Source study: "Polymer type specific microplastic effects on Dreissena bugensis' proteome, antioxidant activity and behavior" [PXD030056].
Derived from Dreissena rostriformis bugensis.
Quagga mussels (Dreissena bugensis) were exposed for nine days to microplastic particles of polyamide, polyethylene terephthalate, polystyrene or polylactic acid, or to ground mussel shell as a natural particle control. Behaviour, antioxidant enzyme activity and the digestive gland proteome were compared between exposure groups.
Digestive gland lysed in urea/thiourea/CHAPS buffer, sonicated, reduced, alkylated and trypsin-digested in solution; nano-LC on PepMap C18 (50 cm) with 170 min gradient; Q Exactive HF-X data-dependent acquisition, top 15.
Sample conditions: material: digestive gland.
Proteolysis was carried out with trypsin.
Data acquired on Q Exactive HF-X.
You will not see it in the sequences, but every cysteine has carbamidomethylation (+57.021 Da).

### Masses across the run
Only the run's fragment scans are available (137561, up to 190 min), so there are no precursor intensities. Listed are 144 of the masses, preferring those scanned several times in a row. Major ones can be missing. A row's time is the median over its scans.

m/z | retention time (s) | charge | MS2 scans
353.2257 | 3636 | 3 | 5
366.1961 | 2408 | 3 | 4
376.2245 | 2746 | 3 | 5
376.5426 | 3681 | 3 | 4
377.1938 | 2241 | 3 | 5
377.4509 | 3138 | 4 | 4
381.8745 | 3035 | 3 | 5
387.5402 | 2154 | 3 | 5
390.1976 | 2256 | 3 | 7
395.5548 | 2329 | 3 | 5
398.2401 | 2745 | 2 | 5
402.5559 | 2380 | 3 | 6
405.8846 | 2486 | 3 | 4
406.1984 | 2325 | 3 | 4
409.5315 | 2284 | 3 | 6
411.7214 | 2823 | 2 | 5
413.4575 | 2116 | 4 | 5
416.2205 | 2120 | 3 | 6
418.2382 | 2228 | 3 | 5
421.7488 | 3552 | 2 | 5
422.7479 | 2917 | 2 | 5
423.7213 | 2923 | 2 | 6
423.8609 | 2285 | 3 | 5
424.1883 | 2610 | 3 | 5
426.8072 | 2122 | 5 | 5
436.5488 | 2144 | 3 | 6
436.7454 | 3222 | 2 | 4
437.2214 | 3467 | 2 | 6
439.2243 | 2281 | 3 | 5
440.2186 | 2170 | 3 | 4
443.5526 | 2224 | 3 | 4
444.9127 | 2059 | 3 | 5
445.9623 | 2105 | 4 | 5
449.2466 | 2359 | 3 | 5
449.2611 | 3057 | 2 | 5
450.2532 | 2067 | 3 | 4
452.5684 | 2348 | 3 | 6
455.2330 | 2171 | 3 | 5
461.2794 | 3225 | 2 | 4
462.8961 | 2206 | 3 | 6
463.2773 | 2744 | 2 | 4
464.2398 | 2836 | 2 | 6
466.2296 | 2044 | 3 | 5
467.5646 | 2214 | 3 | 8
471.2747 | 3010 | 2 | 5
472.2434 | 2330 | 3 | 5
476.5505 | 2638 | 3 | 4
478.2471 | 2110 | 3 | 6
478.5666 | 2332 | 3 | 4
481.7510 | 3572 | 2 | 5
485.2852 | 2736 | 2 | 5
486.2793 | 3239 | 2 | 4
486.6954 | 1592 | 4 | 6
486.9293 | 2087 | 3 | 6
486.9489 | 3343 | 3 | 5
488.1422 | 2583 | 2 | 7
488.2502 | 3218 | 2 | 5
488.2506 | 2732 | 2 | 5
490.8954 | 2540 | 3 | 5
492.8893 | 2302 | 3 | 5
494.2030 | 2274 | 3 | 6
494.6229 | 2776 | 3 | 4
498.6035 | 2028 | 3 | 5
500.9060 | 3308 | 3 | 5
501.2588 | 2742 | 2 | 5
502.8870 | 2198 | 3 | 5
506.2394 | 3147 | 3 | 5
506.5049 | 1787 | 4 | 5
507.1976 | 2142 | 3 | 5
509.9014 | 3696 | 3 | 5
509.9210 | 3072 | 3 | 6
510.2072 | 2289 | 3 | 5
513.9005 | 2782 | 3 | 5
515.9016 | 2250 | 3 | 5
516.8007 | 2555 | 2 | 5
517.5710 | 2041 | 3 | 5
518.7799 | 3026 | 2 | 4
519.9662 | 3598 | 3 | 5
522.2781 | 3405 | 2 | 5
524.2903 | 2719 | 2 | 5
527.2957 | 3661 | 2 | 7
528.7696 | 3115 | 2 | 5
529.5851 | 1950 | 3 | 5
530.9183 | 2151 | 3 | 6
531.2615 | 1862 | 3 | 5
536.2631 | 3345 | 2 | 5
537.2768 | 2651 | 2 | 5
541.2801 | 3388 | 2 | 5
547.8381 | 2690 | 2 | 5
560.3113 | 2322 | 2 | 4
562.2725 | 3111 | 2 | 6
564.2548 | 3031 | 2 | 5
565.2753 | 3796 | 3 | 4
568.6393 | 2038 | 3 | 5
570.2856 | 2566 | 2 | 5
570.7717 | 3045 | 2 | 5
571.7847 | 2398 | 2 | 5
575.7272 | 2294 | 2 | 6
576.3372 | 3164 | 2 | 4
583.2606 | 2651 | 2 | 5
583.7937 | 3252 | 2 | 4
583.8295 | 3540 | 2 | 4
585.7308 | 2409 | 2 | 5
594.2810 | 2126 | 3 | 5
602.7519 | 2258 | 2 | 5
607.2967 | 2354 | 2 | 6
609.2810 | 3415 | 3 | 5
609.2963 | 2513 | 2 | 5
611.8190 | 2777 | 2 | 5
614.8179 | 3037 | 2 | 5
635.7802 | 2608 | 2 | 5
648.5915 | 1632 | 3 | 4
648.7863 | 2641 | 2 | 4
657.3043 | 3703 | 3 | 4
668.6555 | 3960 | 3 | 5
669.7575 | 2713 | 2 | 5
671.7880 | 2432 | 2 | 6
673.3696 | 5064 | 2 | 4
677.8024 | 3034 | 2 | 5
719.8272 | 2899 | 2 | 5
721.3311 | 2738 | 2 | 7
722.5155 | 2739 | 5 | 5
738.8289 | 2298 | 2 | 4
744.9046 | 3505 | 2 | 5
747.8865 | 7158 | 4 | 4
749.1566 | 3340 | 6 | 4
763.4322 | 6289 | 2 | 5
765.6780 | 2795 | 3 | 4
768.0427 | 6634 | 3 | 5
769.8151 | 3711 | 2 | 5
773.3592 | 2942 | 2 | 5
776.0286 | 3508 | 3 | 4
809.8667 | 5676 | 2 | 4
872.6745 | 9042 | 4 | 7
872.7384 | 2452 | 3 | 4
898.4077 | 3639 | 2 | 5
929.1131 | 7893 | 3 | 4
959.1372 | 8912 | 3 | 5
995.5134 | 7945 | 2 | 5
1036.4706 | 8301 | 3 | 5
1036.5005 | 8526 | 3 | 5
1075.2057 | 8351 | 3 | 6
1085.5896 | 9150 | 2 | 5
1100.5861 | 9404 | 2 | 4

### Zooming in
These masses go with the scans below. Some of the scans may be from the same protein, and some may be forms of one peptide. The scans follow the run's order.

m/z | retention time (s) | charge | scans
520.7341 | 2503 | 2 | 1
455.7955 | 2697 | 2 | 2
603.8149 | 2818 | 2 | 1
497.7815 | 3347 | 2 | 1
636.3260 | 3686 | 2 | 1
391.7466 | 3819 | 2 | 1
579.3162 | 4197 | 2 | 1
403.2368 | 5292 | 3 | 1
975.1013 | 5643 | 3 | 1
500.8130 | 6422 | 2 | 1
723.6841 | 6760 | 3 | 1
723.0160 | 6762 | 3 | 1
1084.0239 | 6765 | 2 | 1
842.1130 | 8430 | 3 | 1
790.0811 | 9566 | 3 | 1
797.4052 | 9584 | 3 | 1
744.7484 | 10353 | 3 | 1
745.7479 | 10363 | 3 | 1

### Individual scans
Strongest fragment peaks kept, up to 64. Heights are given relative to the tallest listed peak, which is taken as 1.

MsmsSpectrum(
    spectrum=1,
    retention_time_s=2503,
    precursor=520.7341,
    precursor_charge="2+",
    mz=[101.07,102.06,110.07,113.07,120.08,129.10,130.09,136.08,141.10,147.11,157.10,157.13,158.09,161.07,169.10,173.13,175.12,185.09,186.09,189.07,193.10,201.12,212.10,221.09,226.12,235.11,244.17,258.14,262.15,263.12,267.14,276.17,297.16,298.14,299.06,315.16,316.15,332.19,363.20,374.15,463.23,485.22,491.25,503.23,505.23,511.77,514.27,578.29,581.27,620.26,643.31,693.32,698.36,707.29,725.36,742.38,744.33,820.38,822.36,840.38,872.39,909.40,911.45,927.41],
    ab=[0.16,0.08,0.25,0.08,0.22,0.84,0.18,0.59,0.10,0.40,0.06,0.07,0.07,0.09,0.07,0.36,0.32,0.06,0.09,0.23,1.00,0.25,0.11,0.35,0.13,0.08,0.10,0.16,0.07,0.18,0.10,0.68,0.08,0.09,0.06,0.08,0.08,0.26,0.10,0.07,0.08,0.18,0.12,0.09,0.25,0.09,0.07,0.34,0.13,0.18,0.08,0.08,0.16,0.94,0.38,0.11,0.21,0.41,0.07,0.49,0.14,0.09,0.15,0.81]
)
Fragment assignments:
ion	m/z
imm(Y)	136.08
y1-NH3+	158.09
y1+	175.12
a2+	193.10
b2+	221.09
y2+	276.17
int. LSD-H2O	298.14
int. LSD	316.15
y4+	505.23
y5+	620.26
y6+	707.29
y7+	820.38
Peptide: GYLSDNDTR 99%
Protein: Glutamate--cysteine ligase (DPMN_087164, A0A9D4KRR3, Dreissena polymorpha)
Probably co-isolated: APQYSMTSR/2 at m/z 520.74, with b2+ 169.10, y2+ 262.15, b3+ 297.16, y3+ 363.20, y5+ 581.27, y6+ 744.33, y7+ 872.39

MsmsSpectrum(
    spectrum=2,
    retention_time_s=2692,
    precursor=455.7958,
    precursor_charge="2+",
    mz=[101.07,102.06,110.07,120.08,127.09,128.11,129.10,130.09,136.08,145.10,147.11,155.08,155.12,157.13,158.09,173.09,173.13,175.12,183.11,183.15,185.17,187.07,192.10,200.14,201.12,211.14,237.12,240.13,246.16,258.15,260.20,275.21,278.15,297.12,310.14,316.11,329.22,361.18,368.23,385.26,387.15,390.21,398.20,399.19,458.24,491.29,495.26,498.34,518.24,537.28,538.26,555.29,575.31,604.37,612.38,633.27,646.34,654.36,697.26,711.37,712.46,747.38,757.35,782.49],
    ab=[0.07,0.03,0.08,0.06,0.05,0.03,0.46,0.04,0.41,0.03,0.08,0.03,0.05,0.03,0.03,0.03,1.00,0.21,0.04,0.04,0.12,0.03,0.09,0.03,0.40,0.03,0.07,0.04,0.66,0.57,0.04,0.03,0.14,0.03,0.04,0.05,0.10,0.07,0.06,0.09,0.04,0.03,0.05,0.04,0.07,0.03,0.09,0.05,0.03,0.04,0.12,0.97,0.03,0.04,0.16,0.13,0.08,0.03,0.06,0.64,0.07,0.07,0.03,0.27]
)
Fragment assignments:
ion	m/z
y1-NH3+	158.09
y1+	175.12
b2-NH3+	183.11
b2+	200.14
y3-NH3+	368.23
y3+	385.26
y4+	498.34
y5+	612.38
y7+	782.49
Peptide: KAVNLPLR 90%
Protein: Oligomycin sensitivity conferral protein (DPMN_053814, A0A9D4HQM4, Dreissena polymorpha)

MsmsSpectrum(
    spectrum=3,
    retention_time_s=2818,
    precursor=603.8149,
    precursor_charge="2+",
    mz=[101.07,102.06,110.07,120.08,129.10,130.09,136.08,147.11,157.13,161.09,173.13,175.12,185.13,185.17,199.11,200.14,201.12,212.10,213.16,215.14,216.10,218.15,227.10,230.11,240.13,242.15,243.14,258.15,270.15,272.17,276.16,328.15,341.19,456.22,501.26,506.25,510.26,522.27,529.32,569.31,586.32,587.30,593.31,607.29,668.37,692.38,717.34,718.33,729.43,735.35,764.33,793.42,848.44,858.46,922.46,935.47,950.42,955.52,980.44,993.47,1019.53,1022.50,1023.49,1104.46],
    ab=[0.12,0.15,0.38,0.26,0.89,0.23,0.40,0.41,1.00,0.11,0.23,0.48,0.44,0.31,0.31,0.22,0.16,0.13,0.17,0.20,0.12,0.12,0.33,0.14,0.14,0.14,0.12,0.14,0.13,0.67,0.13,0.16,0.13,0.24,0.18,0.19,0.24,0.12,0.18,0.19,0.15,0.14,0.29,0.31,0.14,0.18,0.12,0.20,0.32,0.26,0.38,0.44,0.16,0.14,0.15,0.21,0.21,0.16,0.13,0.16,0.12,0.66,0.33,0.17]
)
Fragment assignments:
ion	m/z
imm(Q)	101.07
imm(E)	102.06
y1-H2O+	129.10
y1-NH3+	130.09
y1+	147.11
a2+	157.13
b2+	185.13
y2-H2O+	258.15
y2+	276.16
y4+	506.25
y5+	607.29
y6-H2O+	717.34
y6-NH3+	718.33
y6+	735.35
y7+	848.44
y8+	935.47
y9+	1022.50
Peptide: ALSSLQTTEEK 99%
Protein: Uncharacterized protein (DPMN_013340, A0A9D4N9Q6, Dreissena polymorpha)
Probably co-isolated: TSPETVATVM(ox)R/2 at m/z 604.30, with y1+ 175.12, y4+ 522.27, y5+ 593.31, y6+ 692.38, y7+ 793.42

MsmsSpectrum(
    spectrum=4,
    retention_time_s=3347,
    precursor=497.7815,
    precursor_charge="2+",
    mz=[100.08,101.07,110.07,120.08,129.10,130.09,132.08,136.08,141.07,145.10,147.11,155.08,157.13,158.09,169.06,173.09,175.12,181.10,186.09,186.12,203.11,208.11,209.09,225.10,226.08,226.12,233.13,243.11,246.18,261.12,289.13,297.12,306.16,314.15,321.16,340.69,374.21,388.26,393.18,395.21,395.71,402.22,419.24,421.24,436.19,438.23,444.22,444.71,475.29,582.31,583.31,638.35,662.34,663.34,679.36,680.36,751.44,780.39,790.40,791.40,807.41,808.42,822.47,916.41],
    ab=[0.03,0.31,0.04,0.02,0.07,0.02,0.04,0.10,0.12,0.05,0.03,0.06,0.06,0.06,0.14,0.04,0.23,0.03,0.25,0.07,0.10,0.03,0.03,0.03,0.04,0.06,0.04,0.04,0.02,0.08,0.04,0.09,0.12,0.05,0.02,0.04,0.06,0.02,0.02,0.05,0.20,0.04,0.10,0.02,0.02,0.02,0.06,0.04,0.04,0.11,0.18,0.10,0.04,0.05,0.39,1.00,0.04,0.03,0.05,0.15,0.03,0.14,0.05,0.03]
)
Fragment assignments:
ion	m/z
y1-H2O+	129.10
y1-NH3+	130.09
imm(Y)	136.08
a2+	145.10
y1+	147.11
b2-H2O+	155.08
b2+	173.09
b3-H2O+	226.12
y2+	246.18
y4+	388.26
y5+	475.29
y6+	638.35
y7+	751.44
y8+	822.47
Peptide: ATALYSAAVK 90%
Protein: Oligomycin sensitivity conferral protein (DPMN_053814, A0A9D4HQM4, Dreissena polymorpha)

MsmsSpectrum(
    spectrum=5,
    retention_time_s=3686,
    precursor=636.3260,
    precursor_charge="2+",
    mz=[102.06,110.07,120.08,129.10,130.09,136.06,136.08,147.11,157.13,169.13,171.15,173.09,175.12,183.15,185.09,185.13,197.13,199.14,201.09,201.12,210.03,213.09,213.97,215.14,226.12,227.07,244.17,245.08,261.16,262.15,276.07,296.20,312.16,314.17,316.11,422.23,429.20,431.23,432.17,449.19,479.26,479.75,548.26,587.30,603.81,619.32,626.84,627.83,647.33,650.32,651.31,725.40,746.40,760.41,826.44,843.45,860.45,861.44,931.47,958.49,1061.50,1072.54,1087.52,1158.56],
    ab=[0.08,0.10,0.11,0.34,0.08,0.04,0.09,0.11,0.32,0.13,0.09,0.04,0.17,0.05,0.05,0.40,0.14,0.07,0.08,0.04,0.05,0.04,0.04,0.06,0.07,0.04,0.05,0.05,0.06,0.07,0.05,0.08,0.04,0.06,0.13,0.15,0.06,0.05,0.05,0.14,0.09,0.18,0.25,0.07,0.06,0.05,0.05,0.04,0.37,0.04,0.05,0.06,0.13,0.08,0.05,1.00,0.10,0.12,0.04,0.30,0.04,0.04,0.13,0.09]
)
Fragment assignments:
ion	m/z
imm(E)	102.06
a2+	157.13
int. PV-CO	169.13
int. VV-CO	171.15
int. AE-CO	173.09
y1+	175.12
int. DP-CO	185.09
b2+	185.13
int. PV	197.13
int. VV	199.14
int. AE	201.09
int. DP	213.09
int. ED-H2O	227.07
int. ED	245.08
int. PVV	296.20
int. DPV	312.16
b3+	314.17
int. AED	316.11
y7++	422.23
b4+	429.20
y3-NH3+	432.17
y3+	449.19
y4+	548.26
y5+	647.33
y6+	746.40
y7+	843.45
y8+	958.49
y9+	1087.52
y10+	1158.56
Peptide: IAEDPVVVCNR 99%
Protein: Zinc finger CHCC-type domain-containing protein (DPMN_035591, A0A9D4M7U7, Dreissena polymorpha)

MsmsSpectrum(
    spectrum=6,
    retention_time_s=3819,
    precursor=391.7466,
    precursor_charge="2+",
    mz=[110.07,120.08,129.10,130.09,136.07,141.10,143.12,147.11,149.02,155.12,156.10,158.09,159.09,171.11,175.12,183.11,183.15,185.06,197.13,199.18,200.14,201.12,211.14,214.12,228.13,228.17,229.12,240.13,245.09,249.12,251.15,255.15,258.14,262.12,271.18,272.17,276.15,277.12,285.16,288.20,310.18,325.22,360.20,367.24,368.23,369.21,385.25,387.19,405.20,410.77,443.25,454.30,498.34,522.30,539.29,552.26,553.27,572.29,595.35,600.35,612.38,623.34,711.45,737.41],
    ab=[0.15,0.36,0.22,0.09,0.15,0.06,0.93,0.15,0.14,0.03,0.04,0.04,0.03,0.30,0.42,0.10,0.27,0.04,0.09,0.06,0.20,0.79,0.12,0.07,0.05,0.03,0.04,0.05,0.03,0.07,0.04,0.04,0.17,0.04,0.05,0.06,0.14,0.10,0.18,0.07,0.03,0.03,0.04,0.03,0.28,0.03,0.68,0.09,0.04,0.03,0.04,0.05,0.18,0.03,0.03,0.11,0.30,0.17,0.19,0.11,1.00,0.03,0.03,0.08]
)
Relative to scan 2, this peptide measures about 128.10 Da lighter. Recurring here: scan 2's y1+, y3+, y4+ and y5+.
Fragment assignments:
ion	m/z
a2+	143.12
y1-NH3+	158.09
b2+	171.11
y1+	175.12
int. LP-CO	183.15
int. NL-CO	200.14
int. LP	211.14
int. VN	214.12
int. NL	228.13
y2-NH3+	271.18
b3+	285.16
y2+	288.20
y3-H2O+	367.24
y3-NH3+	368.23
y3+	385.25
y4+	498.34
y5-NH3+	595.35
y5+	612.38
y6+	711.45
Peptide: AVNLPLR 98%
Protein: Oligomycin sensitivity conferral protein (DPMN_053814, A0A9D4HQM4, Dreissena polymorpha)

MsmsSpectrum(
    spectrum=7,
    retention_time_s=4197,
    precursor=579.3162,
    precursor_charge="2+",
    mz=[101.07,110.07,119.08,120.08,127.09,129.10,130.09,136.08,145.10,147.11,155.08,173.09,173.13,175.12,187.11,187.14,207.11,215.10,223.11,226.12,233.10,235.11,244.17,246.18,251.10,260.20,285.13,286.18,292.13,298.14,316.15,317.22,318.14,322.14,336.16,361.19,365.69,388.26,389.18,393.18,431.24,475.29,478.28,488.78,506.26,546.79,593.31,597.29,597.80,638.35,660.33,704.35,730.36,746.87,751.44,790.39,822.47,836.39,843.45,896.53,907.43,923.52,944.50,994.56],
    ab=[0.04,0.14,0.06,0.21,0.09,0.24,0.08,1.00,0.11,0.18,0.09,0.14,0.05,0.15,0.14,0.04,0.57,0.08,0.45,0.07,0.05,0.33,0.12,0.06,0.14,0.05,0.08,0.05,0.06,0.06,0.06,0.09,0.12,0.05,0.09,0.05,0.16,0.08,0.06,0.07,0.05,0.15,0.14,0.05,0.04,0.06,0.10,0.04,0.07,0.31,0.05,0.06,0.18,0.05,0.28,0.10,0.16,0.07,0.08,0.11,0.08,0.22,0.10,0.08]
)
Relative to scan 4, this peptide measures about 163.07 Da heavier. The peaks in common include that scan's y1+, y2+, y4+, y5+, y6+, y7+ and y8+. Shifted by that mass: that scan's b2+ to 336.16 (b3+ here).
Fragment assignments:
ion	m/z
y1-H2O+	129.10
y1-NH3+	130.09
imm(Y)	136.08
int. AT-CO	145.10
y1+	147.11
int. AT-H2O	155.08
int. AT	173.09
a2+	207.11
int. YS-CO	223.11
b2+	235.11
y2+	246.18
int. YS	251.10
int. TAL	286.18
y3+	317.22
b3-H2O+	318.14
int. YSA	322.14
b3+	336.16
y4+	388.26
b4-H2O+	389.18
int. YSAA	393.18
y5+	475.29
y10-H2O++	488.78
y6+	638.35
y7+	751.44
y8+	822.47
y9+	923.52
y10+	994.56
Peptide: YATALYSAAVK 99%
Protein: Oligomycin sensitivity conferral protein (DPMN_053814, A0A9D4HQM4, Dreissena polymorpha)

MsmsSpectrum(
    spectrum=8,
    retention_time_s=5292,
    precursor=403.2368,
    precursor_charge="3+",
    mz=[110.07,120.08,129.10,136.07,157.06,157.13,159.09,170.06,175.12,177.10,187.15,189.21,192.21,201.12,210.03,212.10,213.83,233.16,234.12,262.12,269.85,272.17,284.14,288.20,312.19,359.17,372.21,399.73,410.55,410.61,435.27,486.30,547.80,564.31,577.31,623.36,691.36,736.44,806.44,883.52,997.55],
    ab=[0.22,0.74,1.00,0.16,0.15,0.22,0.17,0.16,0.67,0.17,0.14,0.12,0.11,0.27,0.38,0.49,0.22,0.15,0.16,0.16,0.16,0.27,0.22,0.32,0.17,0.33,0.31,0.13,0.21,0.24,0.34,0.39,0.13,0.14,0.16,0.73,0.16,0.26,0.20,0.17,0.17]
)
Fragment assignments:
ion	m/z
imm(H)	110.07
imm(F)	120.08
y1+	175.12
y2+	272.17
y5++	312.19
int. PNF	359.17
y4+	486.30
y9++	547.80
y5+	623.36
y6+	736.44
y7+	883.52
y8+	997.55
Peptide: IPNFLHLTPR 99%
Protein: Small ribosomal subunit protein mS35 mitochondrial conserved domain-containing protein (DPMN_180890, A0A9D4DE61, Dreissena polymorpha)

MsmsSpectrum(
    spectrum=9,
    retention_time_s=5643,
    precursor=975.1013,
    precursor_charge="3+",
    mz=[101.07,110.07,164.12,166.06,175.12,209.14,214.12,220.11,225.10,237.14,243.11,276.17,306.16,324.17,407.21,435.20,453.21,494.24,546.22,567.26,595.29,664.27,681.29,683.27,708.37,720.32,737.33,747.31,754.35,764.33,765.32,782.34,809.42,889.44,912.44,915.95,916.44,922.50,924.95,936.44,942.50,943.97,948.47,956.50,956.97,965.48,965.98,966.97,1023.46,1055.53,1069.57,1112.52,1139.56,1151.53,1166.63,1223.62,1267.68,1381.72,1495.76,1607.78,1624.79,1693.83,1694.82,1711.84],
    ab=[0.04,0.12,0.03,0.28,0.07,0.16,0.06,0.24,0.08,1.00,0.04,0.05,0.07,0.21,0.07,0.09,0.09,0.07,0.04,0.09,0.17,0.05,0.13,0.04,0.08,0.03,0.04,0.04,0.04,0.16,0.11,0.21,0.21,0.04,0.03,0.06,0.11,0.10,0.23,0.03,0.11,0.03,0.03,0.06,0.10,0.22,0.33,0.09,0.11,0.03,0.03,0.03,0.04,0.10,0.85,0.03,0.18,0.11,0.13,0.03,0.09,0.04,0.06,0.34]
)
Fragment assignments:
ion	m/z
imm(Q)	101.07
imm(H)	110.07
y1+	175.12
b2+	214.12
y2+	306.16
b3-H2O+	324.17
y3+	407.21
y9-H2O++	567.26
y12++	754.35
y7+	936.44
y8+	1023.46
y9+	1151.53
Peptide: VNQNDEVDTDHFENIQSTNWQTMR selected as M+2 85%; or none of these 15%
Protein: Glutamate--cysteine ligase (DPMN_087164, A0A9D4KRR3, Dreissena polymorpha)

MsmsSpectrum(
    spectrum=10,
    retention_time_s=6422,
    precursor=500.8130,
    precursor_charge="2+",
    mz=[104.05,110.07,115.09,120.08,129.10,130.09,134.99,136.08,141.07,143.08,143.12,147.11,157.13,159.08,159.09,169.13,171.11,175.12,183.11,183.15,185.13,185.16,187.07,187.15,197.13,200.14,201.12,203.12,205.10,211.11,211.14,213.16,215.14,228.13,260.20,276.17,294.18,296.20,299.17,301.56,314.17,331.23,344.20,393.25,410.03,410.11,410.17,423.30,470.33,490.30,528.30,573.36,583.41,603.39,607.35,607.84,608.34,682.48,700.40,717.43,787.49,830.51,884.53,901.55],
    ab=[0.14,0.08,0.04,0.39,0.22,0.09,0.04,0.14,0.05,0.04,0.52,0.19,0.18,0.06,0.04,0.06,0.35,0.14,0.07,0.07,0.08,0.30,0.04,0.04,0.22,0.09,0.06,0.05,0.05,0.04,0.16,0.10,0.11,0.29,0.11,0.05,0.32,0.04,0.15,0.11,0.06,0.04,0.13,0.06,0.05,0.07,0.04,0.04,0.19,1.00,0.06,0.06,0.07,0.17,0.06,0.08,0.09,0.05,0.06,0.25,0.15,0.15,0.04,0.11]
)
Fragment assignments:
ion	m/z
imm(F)	120.08
y1-H2O+	129.10
y1-NH3+	130.09
a2+	143.12
y1+	147.11
int. AI-CO	157.13
int. PV-CO	169.13
b2+	171.11
int. IP-CO	183.15
int. AI	185.13
int. PV	197.13
int. IN-CO	200.14
int. IP	211.14
int. IN	228.13
y2+	294.18
int. AIN	299.17
int. PVF	344.20
y3+	393.25
y4+	490.30
y5+	603.39
y6-NH3+	700.40
y6+	717.43
y7+	830.51
y8-NH3+	884.53
y8+	901.55
Peptide: VAINIPVFK 99%
Protein: Glutamate--cysteine ligase (DPMN_087164, A0A9D4KRR3, Dreissena polymorpha)

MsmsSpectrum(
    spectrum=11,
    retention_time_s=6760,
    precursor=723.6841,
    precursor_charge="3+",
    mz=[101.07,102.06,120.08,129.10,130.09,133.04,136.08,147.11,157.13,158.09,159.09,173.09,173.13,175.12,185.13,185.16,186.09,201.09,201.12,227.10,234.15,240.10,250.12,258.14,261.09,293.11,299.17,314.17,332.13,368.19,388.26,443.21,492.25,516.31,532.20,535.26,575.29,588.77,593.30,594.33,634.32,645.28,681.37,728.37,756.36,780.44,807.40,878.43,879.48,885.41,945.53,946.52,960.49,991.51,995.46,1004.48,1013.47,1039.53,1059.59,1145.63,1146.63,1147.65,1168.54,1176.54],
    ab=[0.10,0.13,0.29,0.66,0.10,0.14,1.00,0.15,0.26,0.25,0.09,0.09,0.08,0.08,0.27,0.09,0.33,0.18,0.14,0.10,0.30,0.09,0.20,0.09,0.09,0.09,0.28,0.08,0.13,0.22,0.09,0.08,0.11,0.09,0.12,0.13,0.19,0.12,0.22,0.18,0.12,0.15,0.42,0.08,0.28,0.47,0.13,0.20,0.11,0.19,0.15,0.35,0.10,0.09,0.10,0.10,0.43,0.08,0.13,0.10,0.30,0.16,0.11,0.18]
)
Fragment assignments:
ion	m/z
imm(Q)	101.07
imm(E)	102.06
imm(Y)	136.08
y4-NH3++	201.12
y2+	234.15
int. LAE	314.17
int. AEM	332.13
b8++	443.21
b5+	492.25
b6-H2O+	575.29
b10++	588.77
b6+	593.30
a7+	728.37
b7+	756.36
y7+	807.40
y8+	878.43
b8+	885.41
y9+	991.51
b9-H2O+	995.46
b9+	1013.47
b10+	1176.54
Peptide: HGPSITYEQYLAEMEAIKS selected as M+2 99%
Protein: Zinc finger CHCC-type domain-containing protein (DPMN_035591, A0A9D4M7U7, Dreissena polymorpha)

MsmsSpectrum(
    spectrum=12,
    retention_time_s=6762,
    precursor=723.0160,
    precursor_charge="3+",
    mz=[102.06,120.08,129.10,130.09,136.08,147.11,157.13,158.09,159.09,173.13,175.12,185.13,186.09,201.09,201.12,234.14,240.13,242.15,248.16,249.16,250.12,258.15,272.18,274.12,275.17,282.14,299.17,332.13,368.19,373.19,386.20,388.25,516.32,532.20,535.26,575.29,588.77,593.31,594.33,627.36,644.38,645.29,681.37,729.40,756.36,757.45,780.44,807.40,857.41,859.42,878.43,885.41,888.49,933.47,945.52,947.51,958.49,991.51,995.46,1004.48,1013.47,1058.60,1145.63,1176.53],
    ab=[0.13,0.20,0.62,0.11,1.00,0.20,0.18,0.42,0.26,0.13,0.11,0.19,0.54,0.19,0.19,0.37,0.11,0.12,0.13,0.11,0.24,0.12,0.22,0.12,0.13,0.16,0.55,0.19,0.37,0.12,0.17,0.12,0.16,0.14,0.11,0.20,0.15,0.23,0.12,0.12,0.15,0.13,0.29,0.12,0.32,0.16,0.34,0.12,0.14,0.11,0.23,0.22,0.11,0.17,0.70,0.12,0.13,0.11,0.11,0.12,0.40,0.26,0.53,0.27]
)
Fragment assignments:
ion	m/z
imm(E)	102.06
imm(Y)	136.08
y4-NH3++	201.12
y2+	234.14
int. AEM	332.13
b6-H2O+	575.29
b10++	588.77
b6+	593.31
b7+	756.36
a8+	857.41
y8+	878.43
b8+	885.41
y9+	991.51
b9-H2O+	995.46
b9+	1013.47
b10+	1176.53
Peptide: HGPSITYEQYLAEMEAIKS 90%
Protein: Zinc finger CHCC-type domain-containing protein (DPMN_035591, A0A9D4M7U7, Dreissena polymorpha)

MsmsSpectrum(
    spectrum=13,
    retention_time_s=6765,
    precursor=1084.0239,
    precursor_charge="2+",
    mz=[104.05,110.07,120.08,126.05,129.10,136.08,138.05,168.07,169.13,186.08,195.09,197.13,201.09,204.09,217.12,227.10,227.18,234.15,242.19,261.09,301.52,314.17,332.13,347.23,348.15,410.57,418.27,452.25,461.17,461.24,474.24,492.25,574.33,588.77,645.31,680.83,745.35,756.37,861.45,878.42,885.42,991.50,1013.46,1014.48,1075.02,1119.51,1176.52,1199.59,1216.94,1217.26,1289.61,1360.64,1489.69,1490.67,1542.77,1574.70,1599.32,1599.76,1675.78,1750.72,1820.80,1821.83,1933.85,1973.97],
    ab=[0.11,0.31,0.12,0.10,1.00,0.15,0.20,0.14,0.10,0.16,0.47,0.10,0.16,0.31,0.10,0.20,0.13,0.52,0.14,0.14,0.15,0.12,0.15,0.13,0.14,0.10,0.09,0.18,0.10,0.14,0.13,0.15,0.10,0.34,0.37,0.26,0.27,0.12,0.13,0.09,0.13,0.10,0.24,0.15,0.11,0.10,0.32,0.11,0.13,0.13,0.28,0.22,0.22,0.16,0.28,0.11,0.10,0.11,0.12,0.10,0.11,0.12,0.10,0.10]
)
Same neutral mass as scan 12, at another charge and at about the same time. Recurring here: scan 12's b7+, b8+, b9+, b10+, b10++, y2+, y8+ and y9+.
Fragment assignments:
ion	m/z
imm(M)	104.05
imm(H)	110.07
imm(Y)	136.08
b2+	195.09
int. AE	201.09
y2-NH3+	217.12
y2+	234.15
int. IK	242.19
int. LAE	314.17
int. AEM	332.13
y3+	347.23
y4+	418.27
int. AEME	461.17
b5-H2O+	474.24
b5+	492.25
b10++	588.77
b11++	645.31
b12++	680.83
b13++	745.35
b7+	756.37
y8+	878.42
b8+	885.42
y9+	991.50
b9+	1013.46
prec-H2O++	1075.02
b10+	1176.52
b11+	1289.61
b12+	1360.64
b13+	1489.69
y14+	1675.78
b16+	1820.80
Peptide: HGPSITYEQYLAEMEAIKS 99%
Protein: Zinc finger CHCC-type domain-containing protein (DPMN_035591, A0A9D4M7U7, Dreissena polymorpha)

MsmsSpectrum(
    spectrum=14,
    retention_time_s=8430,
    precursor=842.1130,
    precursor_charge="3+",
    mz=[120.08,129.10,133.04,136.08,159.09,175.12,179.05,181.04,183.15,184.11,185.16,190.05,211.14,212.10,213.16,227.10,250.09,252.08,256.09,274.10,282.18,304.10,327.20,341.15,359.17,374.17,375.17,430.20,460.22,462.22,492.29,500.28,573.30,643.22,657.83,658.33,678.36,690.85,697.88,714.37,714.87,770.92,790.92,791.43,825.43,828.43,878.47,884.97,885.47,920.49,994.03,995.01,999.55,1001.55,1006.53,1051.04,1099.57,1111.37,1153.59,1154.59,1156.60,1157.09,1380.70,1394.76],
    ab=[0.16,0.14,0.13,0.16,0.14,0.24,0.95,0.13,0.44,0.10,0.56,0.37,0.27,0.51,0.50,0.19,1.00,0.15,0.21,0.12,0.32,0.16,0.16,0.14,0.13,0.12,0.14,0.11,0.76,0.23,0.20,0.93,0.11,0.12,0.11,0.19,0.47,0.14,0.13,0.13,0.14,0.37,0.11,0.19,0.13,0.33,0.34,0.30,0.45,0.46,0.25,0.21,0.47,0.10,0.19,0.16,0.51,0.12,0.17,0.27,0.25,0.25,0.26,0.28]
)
Fragment assignments:
ion	m/z
imm(F)	120.08
imm(C(cam))	133.04
y1+	175.12
a2+	185.16
b2+	213.16
b3+	327.20
int. PNF	359.17
y8++	500.28
y11++	657.83
y12++	714.37
y12++ M+1	714.87
y13++	770.92
y14++	828.43
y15++	884.97
y7-NH3+	885.47
y16++	920.49
y17++	994.03
y8+	999.55
y18++	1051.04
y19++	1099.57
y20++	1156.60
Peptide: LVNPNFAIDLIAEDPVVVCNRR 99%
Protein: Zinc finger CHCC-type domain-containing protein (DPMN_035591, A0A9D4M7U7, Dreissena polymorpha)

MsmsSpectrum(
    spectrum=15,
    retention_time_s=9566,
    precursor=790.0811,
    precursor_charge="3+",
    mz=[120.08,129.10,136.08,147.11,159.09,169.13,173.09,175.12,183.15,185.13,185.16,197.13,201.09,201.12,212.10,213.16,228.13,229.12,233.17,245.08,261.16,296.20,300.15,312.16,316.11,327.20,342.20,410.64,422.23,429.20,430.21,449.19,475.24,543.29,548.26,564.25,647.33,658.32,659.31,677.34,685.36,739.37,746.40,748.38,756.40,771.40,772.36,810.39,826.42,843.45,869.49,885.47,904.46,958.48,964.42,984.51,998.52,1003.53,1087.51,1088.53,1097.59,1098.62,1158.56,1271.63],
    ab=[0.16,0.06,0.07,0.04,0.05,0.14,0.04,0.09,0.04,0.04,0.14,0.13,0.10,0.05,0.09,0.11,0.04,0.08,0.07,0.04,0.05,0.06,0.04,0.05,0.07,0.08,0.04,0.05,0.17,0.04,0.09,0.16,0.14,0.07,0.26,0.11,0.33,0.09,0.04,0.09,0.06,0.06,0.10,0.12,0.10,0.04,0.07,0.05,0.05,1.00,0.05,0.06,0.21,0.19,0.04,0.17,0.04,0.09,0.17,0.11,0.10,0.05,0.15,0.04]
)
Relative to scan 14, the neutral mass is about 156.10 Da lighter. Shared peaks include scan 14's b2+, b3+ and y1+. Shifted by that mass, divided by the ion's charge: scan 14's y8+ to 843.45 (y7+ here), y8++ to 422.23 (y7++ here).
Fragment assignments:
ion	m/z
imm(F)	120.08
int. PV-CO	169.13
int. AE-CO	173.09
y1+	175.12
int. AI	185.13
a2+	185.16
int. PV	197.13
int. AE	201.09
int. ID-CO	201.12
int. NP	212.10
b2+	213.16
int. ID	229.12
int. ED	245.08
int. PVV	296.20
int. AID	300.15
int. DPV	312.16
int. AED	316.11
b3+	327.20
y7++	422.23
int. PNFA	430.21
y3+	449.19
int. PNFAI	543.29
y4+	548.26
y5+	647.33
int. PNFAID	658.32
b6+	685.36
b7-NH3+	739.37
y6+	746.40
b7+	756.40
y7-NH3+	826.42
y7+	843.45
b8+	869.49
y8+	958.48
b9+	984.51
y9+	1087.51
b10+	1097.59
y10+	1158.56
y11+	1271.63
Peptide: LVNPNFAIDLIAEDPVVVCNR 99%
Protein: Zinc finger CHCC-type domain-containing protein (DPMN_035591, A0A9D4M7U7, Dreissena polymorpha)

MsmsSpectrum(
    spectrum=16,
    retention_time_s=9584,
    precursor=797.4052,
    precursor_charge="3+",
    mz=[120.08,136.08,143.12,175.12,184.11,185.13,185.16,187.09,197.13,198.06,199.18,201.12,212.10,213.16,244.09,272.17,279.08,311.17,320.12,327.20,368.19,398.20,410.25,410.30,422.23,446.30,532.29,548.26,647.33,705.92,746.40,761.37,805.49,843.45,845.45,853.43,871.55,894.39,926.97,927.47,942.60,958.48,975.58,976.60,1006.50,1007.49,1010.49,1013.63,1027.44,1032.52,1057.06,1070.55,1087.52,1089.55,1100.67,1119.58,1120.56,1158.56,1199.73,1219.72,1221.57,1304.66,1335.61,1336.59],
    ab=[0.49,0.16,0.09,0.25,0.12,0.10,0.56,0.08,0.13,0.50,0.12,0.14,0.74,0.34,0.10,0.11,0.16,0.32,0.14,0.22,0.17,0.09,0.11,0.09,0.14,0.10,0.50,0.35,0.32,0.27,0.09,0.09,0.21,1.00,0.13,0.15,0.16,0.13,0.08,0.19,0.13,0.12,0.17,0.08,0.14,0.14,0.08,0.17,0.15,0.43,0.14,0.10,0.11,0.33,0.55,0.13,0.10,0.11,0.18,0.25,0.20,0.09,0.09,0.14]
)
Relative to scan 15, the neutral mass is about 21.97 Da heavier. Shared peaks include that scan's y4+, y5+, y6+, y7+, y7++, y8+, y9+ and y10+. Shifted by that mass: that scan's b9+ to 1006.50, b10+ to 1119.58.
Fragment assignments:
ion	m/z
imm(F)	120.08
y1+	175.12
int. NP-CO	184.11
int. AI	185.13
a2+	185.16
int. PV	197.13
int. NP	212.10
b2+	213.16
int. VNP	311.17
b3+	327.20
y7++	422.23
y4+	548.26
y5+	647.33
y6+	746.40
y13++	761.37
y7+	843.45
y15++	853.43
y16++	926.97
y8+	958.48
b9+	1006.50
y18++	1032.52
y9+	1087.52
y19++	1089.55
b10+	1119.58
y10+	1158.56
Peptide: LVNPNFAIDLIAEDPVVVCNR + a sodium ion in place of a proton (+21.982 Da) (site open) 90%
Protein: Zinc finger CHCC-type domain-containing protein (DPMN_035591, A0A9D4M7U7, Dreissena polymorpha)

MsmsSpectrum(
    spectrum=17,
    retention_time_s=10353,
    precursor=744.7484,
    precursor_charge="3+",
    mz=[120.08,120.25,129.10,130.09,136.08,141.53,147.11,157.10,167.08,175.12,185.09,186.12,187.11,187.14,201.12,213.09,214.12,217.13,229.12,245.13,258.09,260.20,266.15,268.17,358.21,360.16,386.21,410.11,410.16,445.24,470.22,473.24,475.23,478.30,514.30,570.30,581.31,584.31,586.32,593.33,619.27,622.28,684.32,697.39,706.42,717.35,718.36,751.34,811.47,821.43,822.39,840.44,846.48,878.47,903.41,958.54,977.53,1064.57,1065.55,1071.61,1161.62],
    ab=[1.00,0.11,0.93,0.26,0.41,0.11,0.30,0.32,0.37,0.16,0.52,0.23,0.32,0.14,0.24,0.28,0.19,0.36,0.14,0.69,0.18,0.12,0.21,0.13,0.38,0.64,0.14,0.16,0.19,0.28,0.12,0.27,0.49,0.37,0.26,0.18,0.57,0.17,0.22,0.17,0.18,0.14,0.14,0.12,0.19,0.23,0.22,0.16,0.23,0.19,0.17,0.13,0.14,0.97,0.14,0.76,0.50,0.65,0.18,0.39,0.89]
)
Fragment assignments:
ion	m/z
imm(F)	120.08
y1-H2O+	129.10
y1-NH3+	130.09
y1+	147.11
int. VG	157.10
int. PS-H2O	167.08
int. PS	185.09
int. SV	187.11
int. DI-CO	201.12
int. PD	213.09
int. PF-CO	217.13
int. DI	229.12
int. PF	245.13
y2+	260.20
int. PFI	358.21
int. PDF	360.16
int. FIPS	445.24
int. FIPD	473.24
y4+	478.30
int. PFIPD	570.30
y11++	581.31
y5+	593.33
b13-H2O++	697.39
y6+	706.42
b7+	811.47
y7+	821.43
y8+	878.47
b8+	958.54
y9+	977.53
y10+	1064.57
b9+	1071.61
y11+	1161.62
Peptide: LKPFIPDFIPSVGDIDAFIK 99%
Protein: Intraflagellar transport protein 46 homolog (DPMN_074179, A0A9D3YJ75, Dreissena polymorpha)

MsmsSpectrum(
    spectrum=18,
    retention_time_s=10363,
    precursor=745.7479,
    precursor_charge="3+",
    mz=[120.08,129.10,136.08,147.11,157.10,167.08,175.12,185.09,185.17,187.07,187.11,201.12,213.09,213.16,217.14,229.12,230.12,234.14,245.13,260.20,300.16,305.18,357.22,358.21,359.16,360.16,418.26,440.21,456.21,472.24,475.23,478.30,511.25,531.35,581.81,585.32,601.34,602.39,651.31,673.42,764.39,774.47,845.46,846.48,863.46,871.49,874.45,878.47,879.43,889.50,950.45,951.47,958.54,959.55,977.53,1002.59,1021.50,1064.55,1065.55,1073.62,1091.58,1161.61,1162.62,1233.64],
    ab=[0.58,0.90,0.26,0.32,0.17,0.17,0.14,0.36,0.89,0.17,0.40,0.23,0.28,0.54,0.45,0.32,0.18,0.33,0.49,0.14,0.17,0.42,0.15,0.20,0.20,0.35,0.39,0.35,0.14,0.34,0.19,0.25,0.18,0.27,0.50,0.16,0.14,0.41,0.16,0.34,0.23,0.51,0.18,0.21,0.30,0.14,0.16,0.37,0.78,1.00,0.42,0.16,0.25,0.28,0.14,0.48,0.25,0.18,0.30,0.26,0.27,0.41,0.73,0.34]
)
Fragment assignments:
ion	m/z
imm(F)	120.08
y1-H2O+	129.10
y1+	147.11
y2+	260.20
y4+	478.30
y8+	878.47
b8+	958.54
b8+ M+1	959.55
y9+	977.53
y10+	1064.55
y10+ M+1	1065.55
y11+	1161.61
y11+ M+1	1162.62
Peptide: LKPFIPDFIPSVGDIDAFIK selected as M+3 90%
Protein: Intraflagellar transport protein 46 homolog (DPMN_074179, A0A9D3YJ75, Dreissena polymorpha)

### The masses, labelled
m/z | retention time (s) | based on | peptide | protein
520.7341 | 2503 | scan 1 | GYLSDNDTR | Glutamate--cysteine ligase (A0A9D4KRR3)
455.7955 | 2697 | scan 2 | KAVNLPLR | Oligomycin sensitivity conferral protein (A0A9D4HQM4)
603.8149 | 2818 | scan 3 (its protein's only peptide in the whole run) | ALSSLQTTEEK | Uncharacterized protein (A0A9D4N9Q6) (rests on one peptide)
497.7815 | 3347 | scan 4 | ATALYSAAVK | Oligomycin sensitivity conferral protein (A0A9D4HQM4)
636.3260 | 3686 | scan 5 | IAEDPVVVCNR | Zinc finger CHCC-type domain-containing protein (A0A9D4M7U7)
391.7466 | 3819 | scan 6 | AVNLPLR | Oligomycin sensitivity conferral protein (A0A9D4HQM4)
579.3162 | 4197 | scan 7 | YATALYSAAVK | Oligomycin sensitivity conferral protein (A0A9D4HQM4)
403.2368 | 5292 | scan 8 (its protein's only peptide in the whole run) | IPNFLHLTPR | Small ribosomal subunit protein mS35 mitochondrial conserved domain-containing protein (A0A9D4DE61) (rests on one peptide)
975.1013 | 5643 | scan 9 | VNQNDEVDTDHFENIQSTNWQTMR selected as M+2 | Glutamate--cysteine ligase (A0A9D4KRR3)
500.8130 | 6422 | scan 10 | VAINIPVFK | Glutamate--cysteine ligase (A0A9D4KRR3)
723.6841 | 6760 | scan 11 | HGPSITYEQYLAEMEAIKS selected as M+2 | Zinc finger CHCC-type domain-containing protein (A0A9D4M7U7)
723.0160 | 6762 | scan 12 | HGPSITYEQYLAEMEAIKS | Zinc finger CHCC-type domain-containing protein (A0A9D4M7U7)
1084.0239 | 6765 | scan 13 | HGPSITYEQYLAEMEAIKS | Zinc finger CHCC-type domain-containing protein (A0A9D4M7U7)
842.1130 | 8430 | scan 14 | LVNPNFAIDLIAEDPVVVCNRR | Zinc finger CHCC-type domain-containing protein (A0A9D4M7U7)
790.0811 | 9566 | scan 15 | LVNPNFAIDLIAEDPVVVCNR | Zinc finger CHCC-type domain-containing protein (A0A9D4M7U7)
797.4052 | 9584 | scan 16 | LVNPNFAIDLIAEDPVVVCNR and a sodium ion in place of a proton (+21.982 Da), position not fixed by the fragments | Zinc finger CHCC-type domain-containing protein (A0A9D4M7U7)
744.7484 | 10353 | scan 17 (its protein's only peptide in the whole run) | LKPFIPDFIPSVGDIDAFIK | Intraflagellar transport protein 46 homolog (A0A9D3YJ75) (rests on one peptide)
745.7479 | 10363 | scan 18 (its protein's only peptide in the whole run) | LKPFIPDFIPSVGDIDAFIK selected as M+3 | Intraflagellar transport protein 46 homolog (A0A9D3YJ75) (rests on one peptide)

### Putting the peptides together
- Scans 1, 9 and 10: 3 peptides of Glutamate--cysteine ligase (DPMN_087164, A0A9D4KRR3, Dreissena polymorpha). These scans cover residues 114-122, 176-184 and 276-299 of its 528 residues.
- Scans 2, 4, 6 and 7: 4 peptides of Oligomycin sensitivity conferral protein (DPMN_053814, A0A9D4HQM4, Dreissena polymorpha). These scans cover residues 22-29 and 37-47 of its 81 residues.
- Scans 5, 11, 12, 13, 14, 15 and 16: 4 peptides of Zinc finger CHCC-type domain-containing protein (DPMN_035591, A0A9D4M7U7, Dreissena polymorpha). These scans cover residues 62-83 and 128-146 of its 146 residues.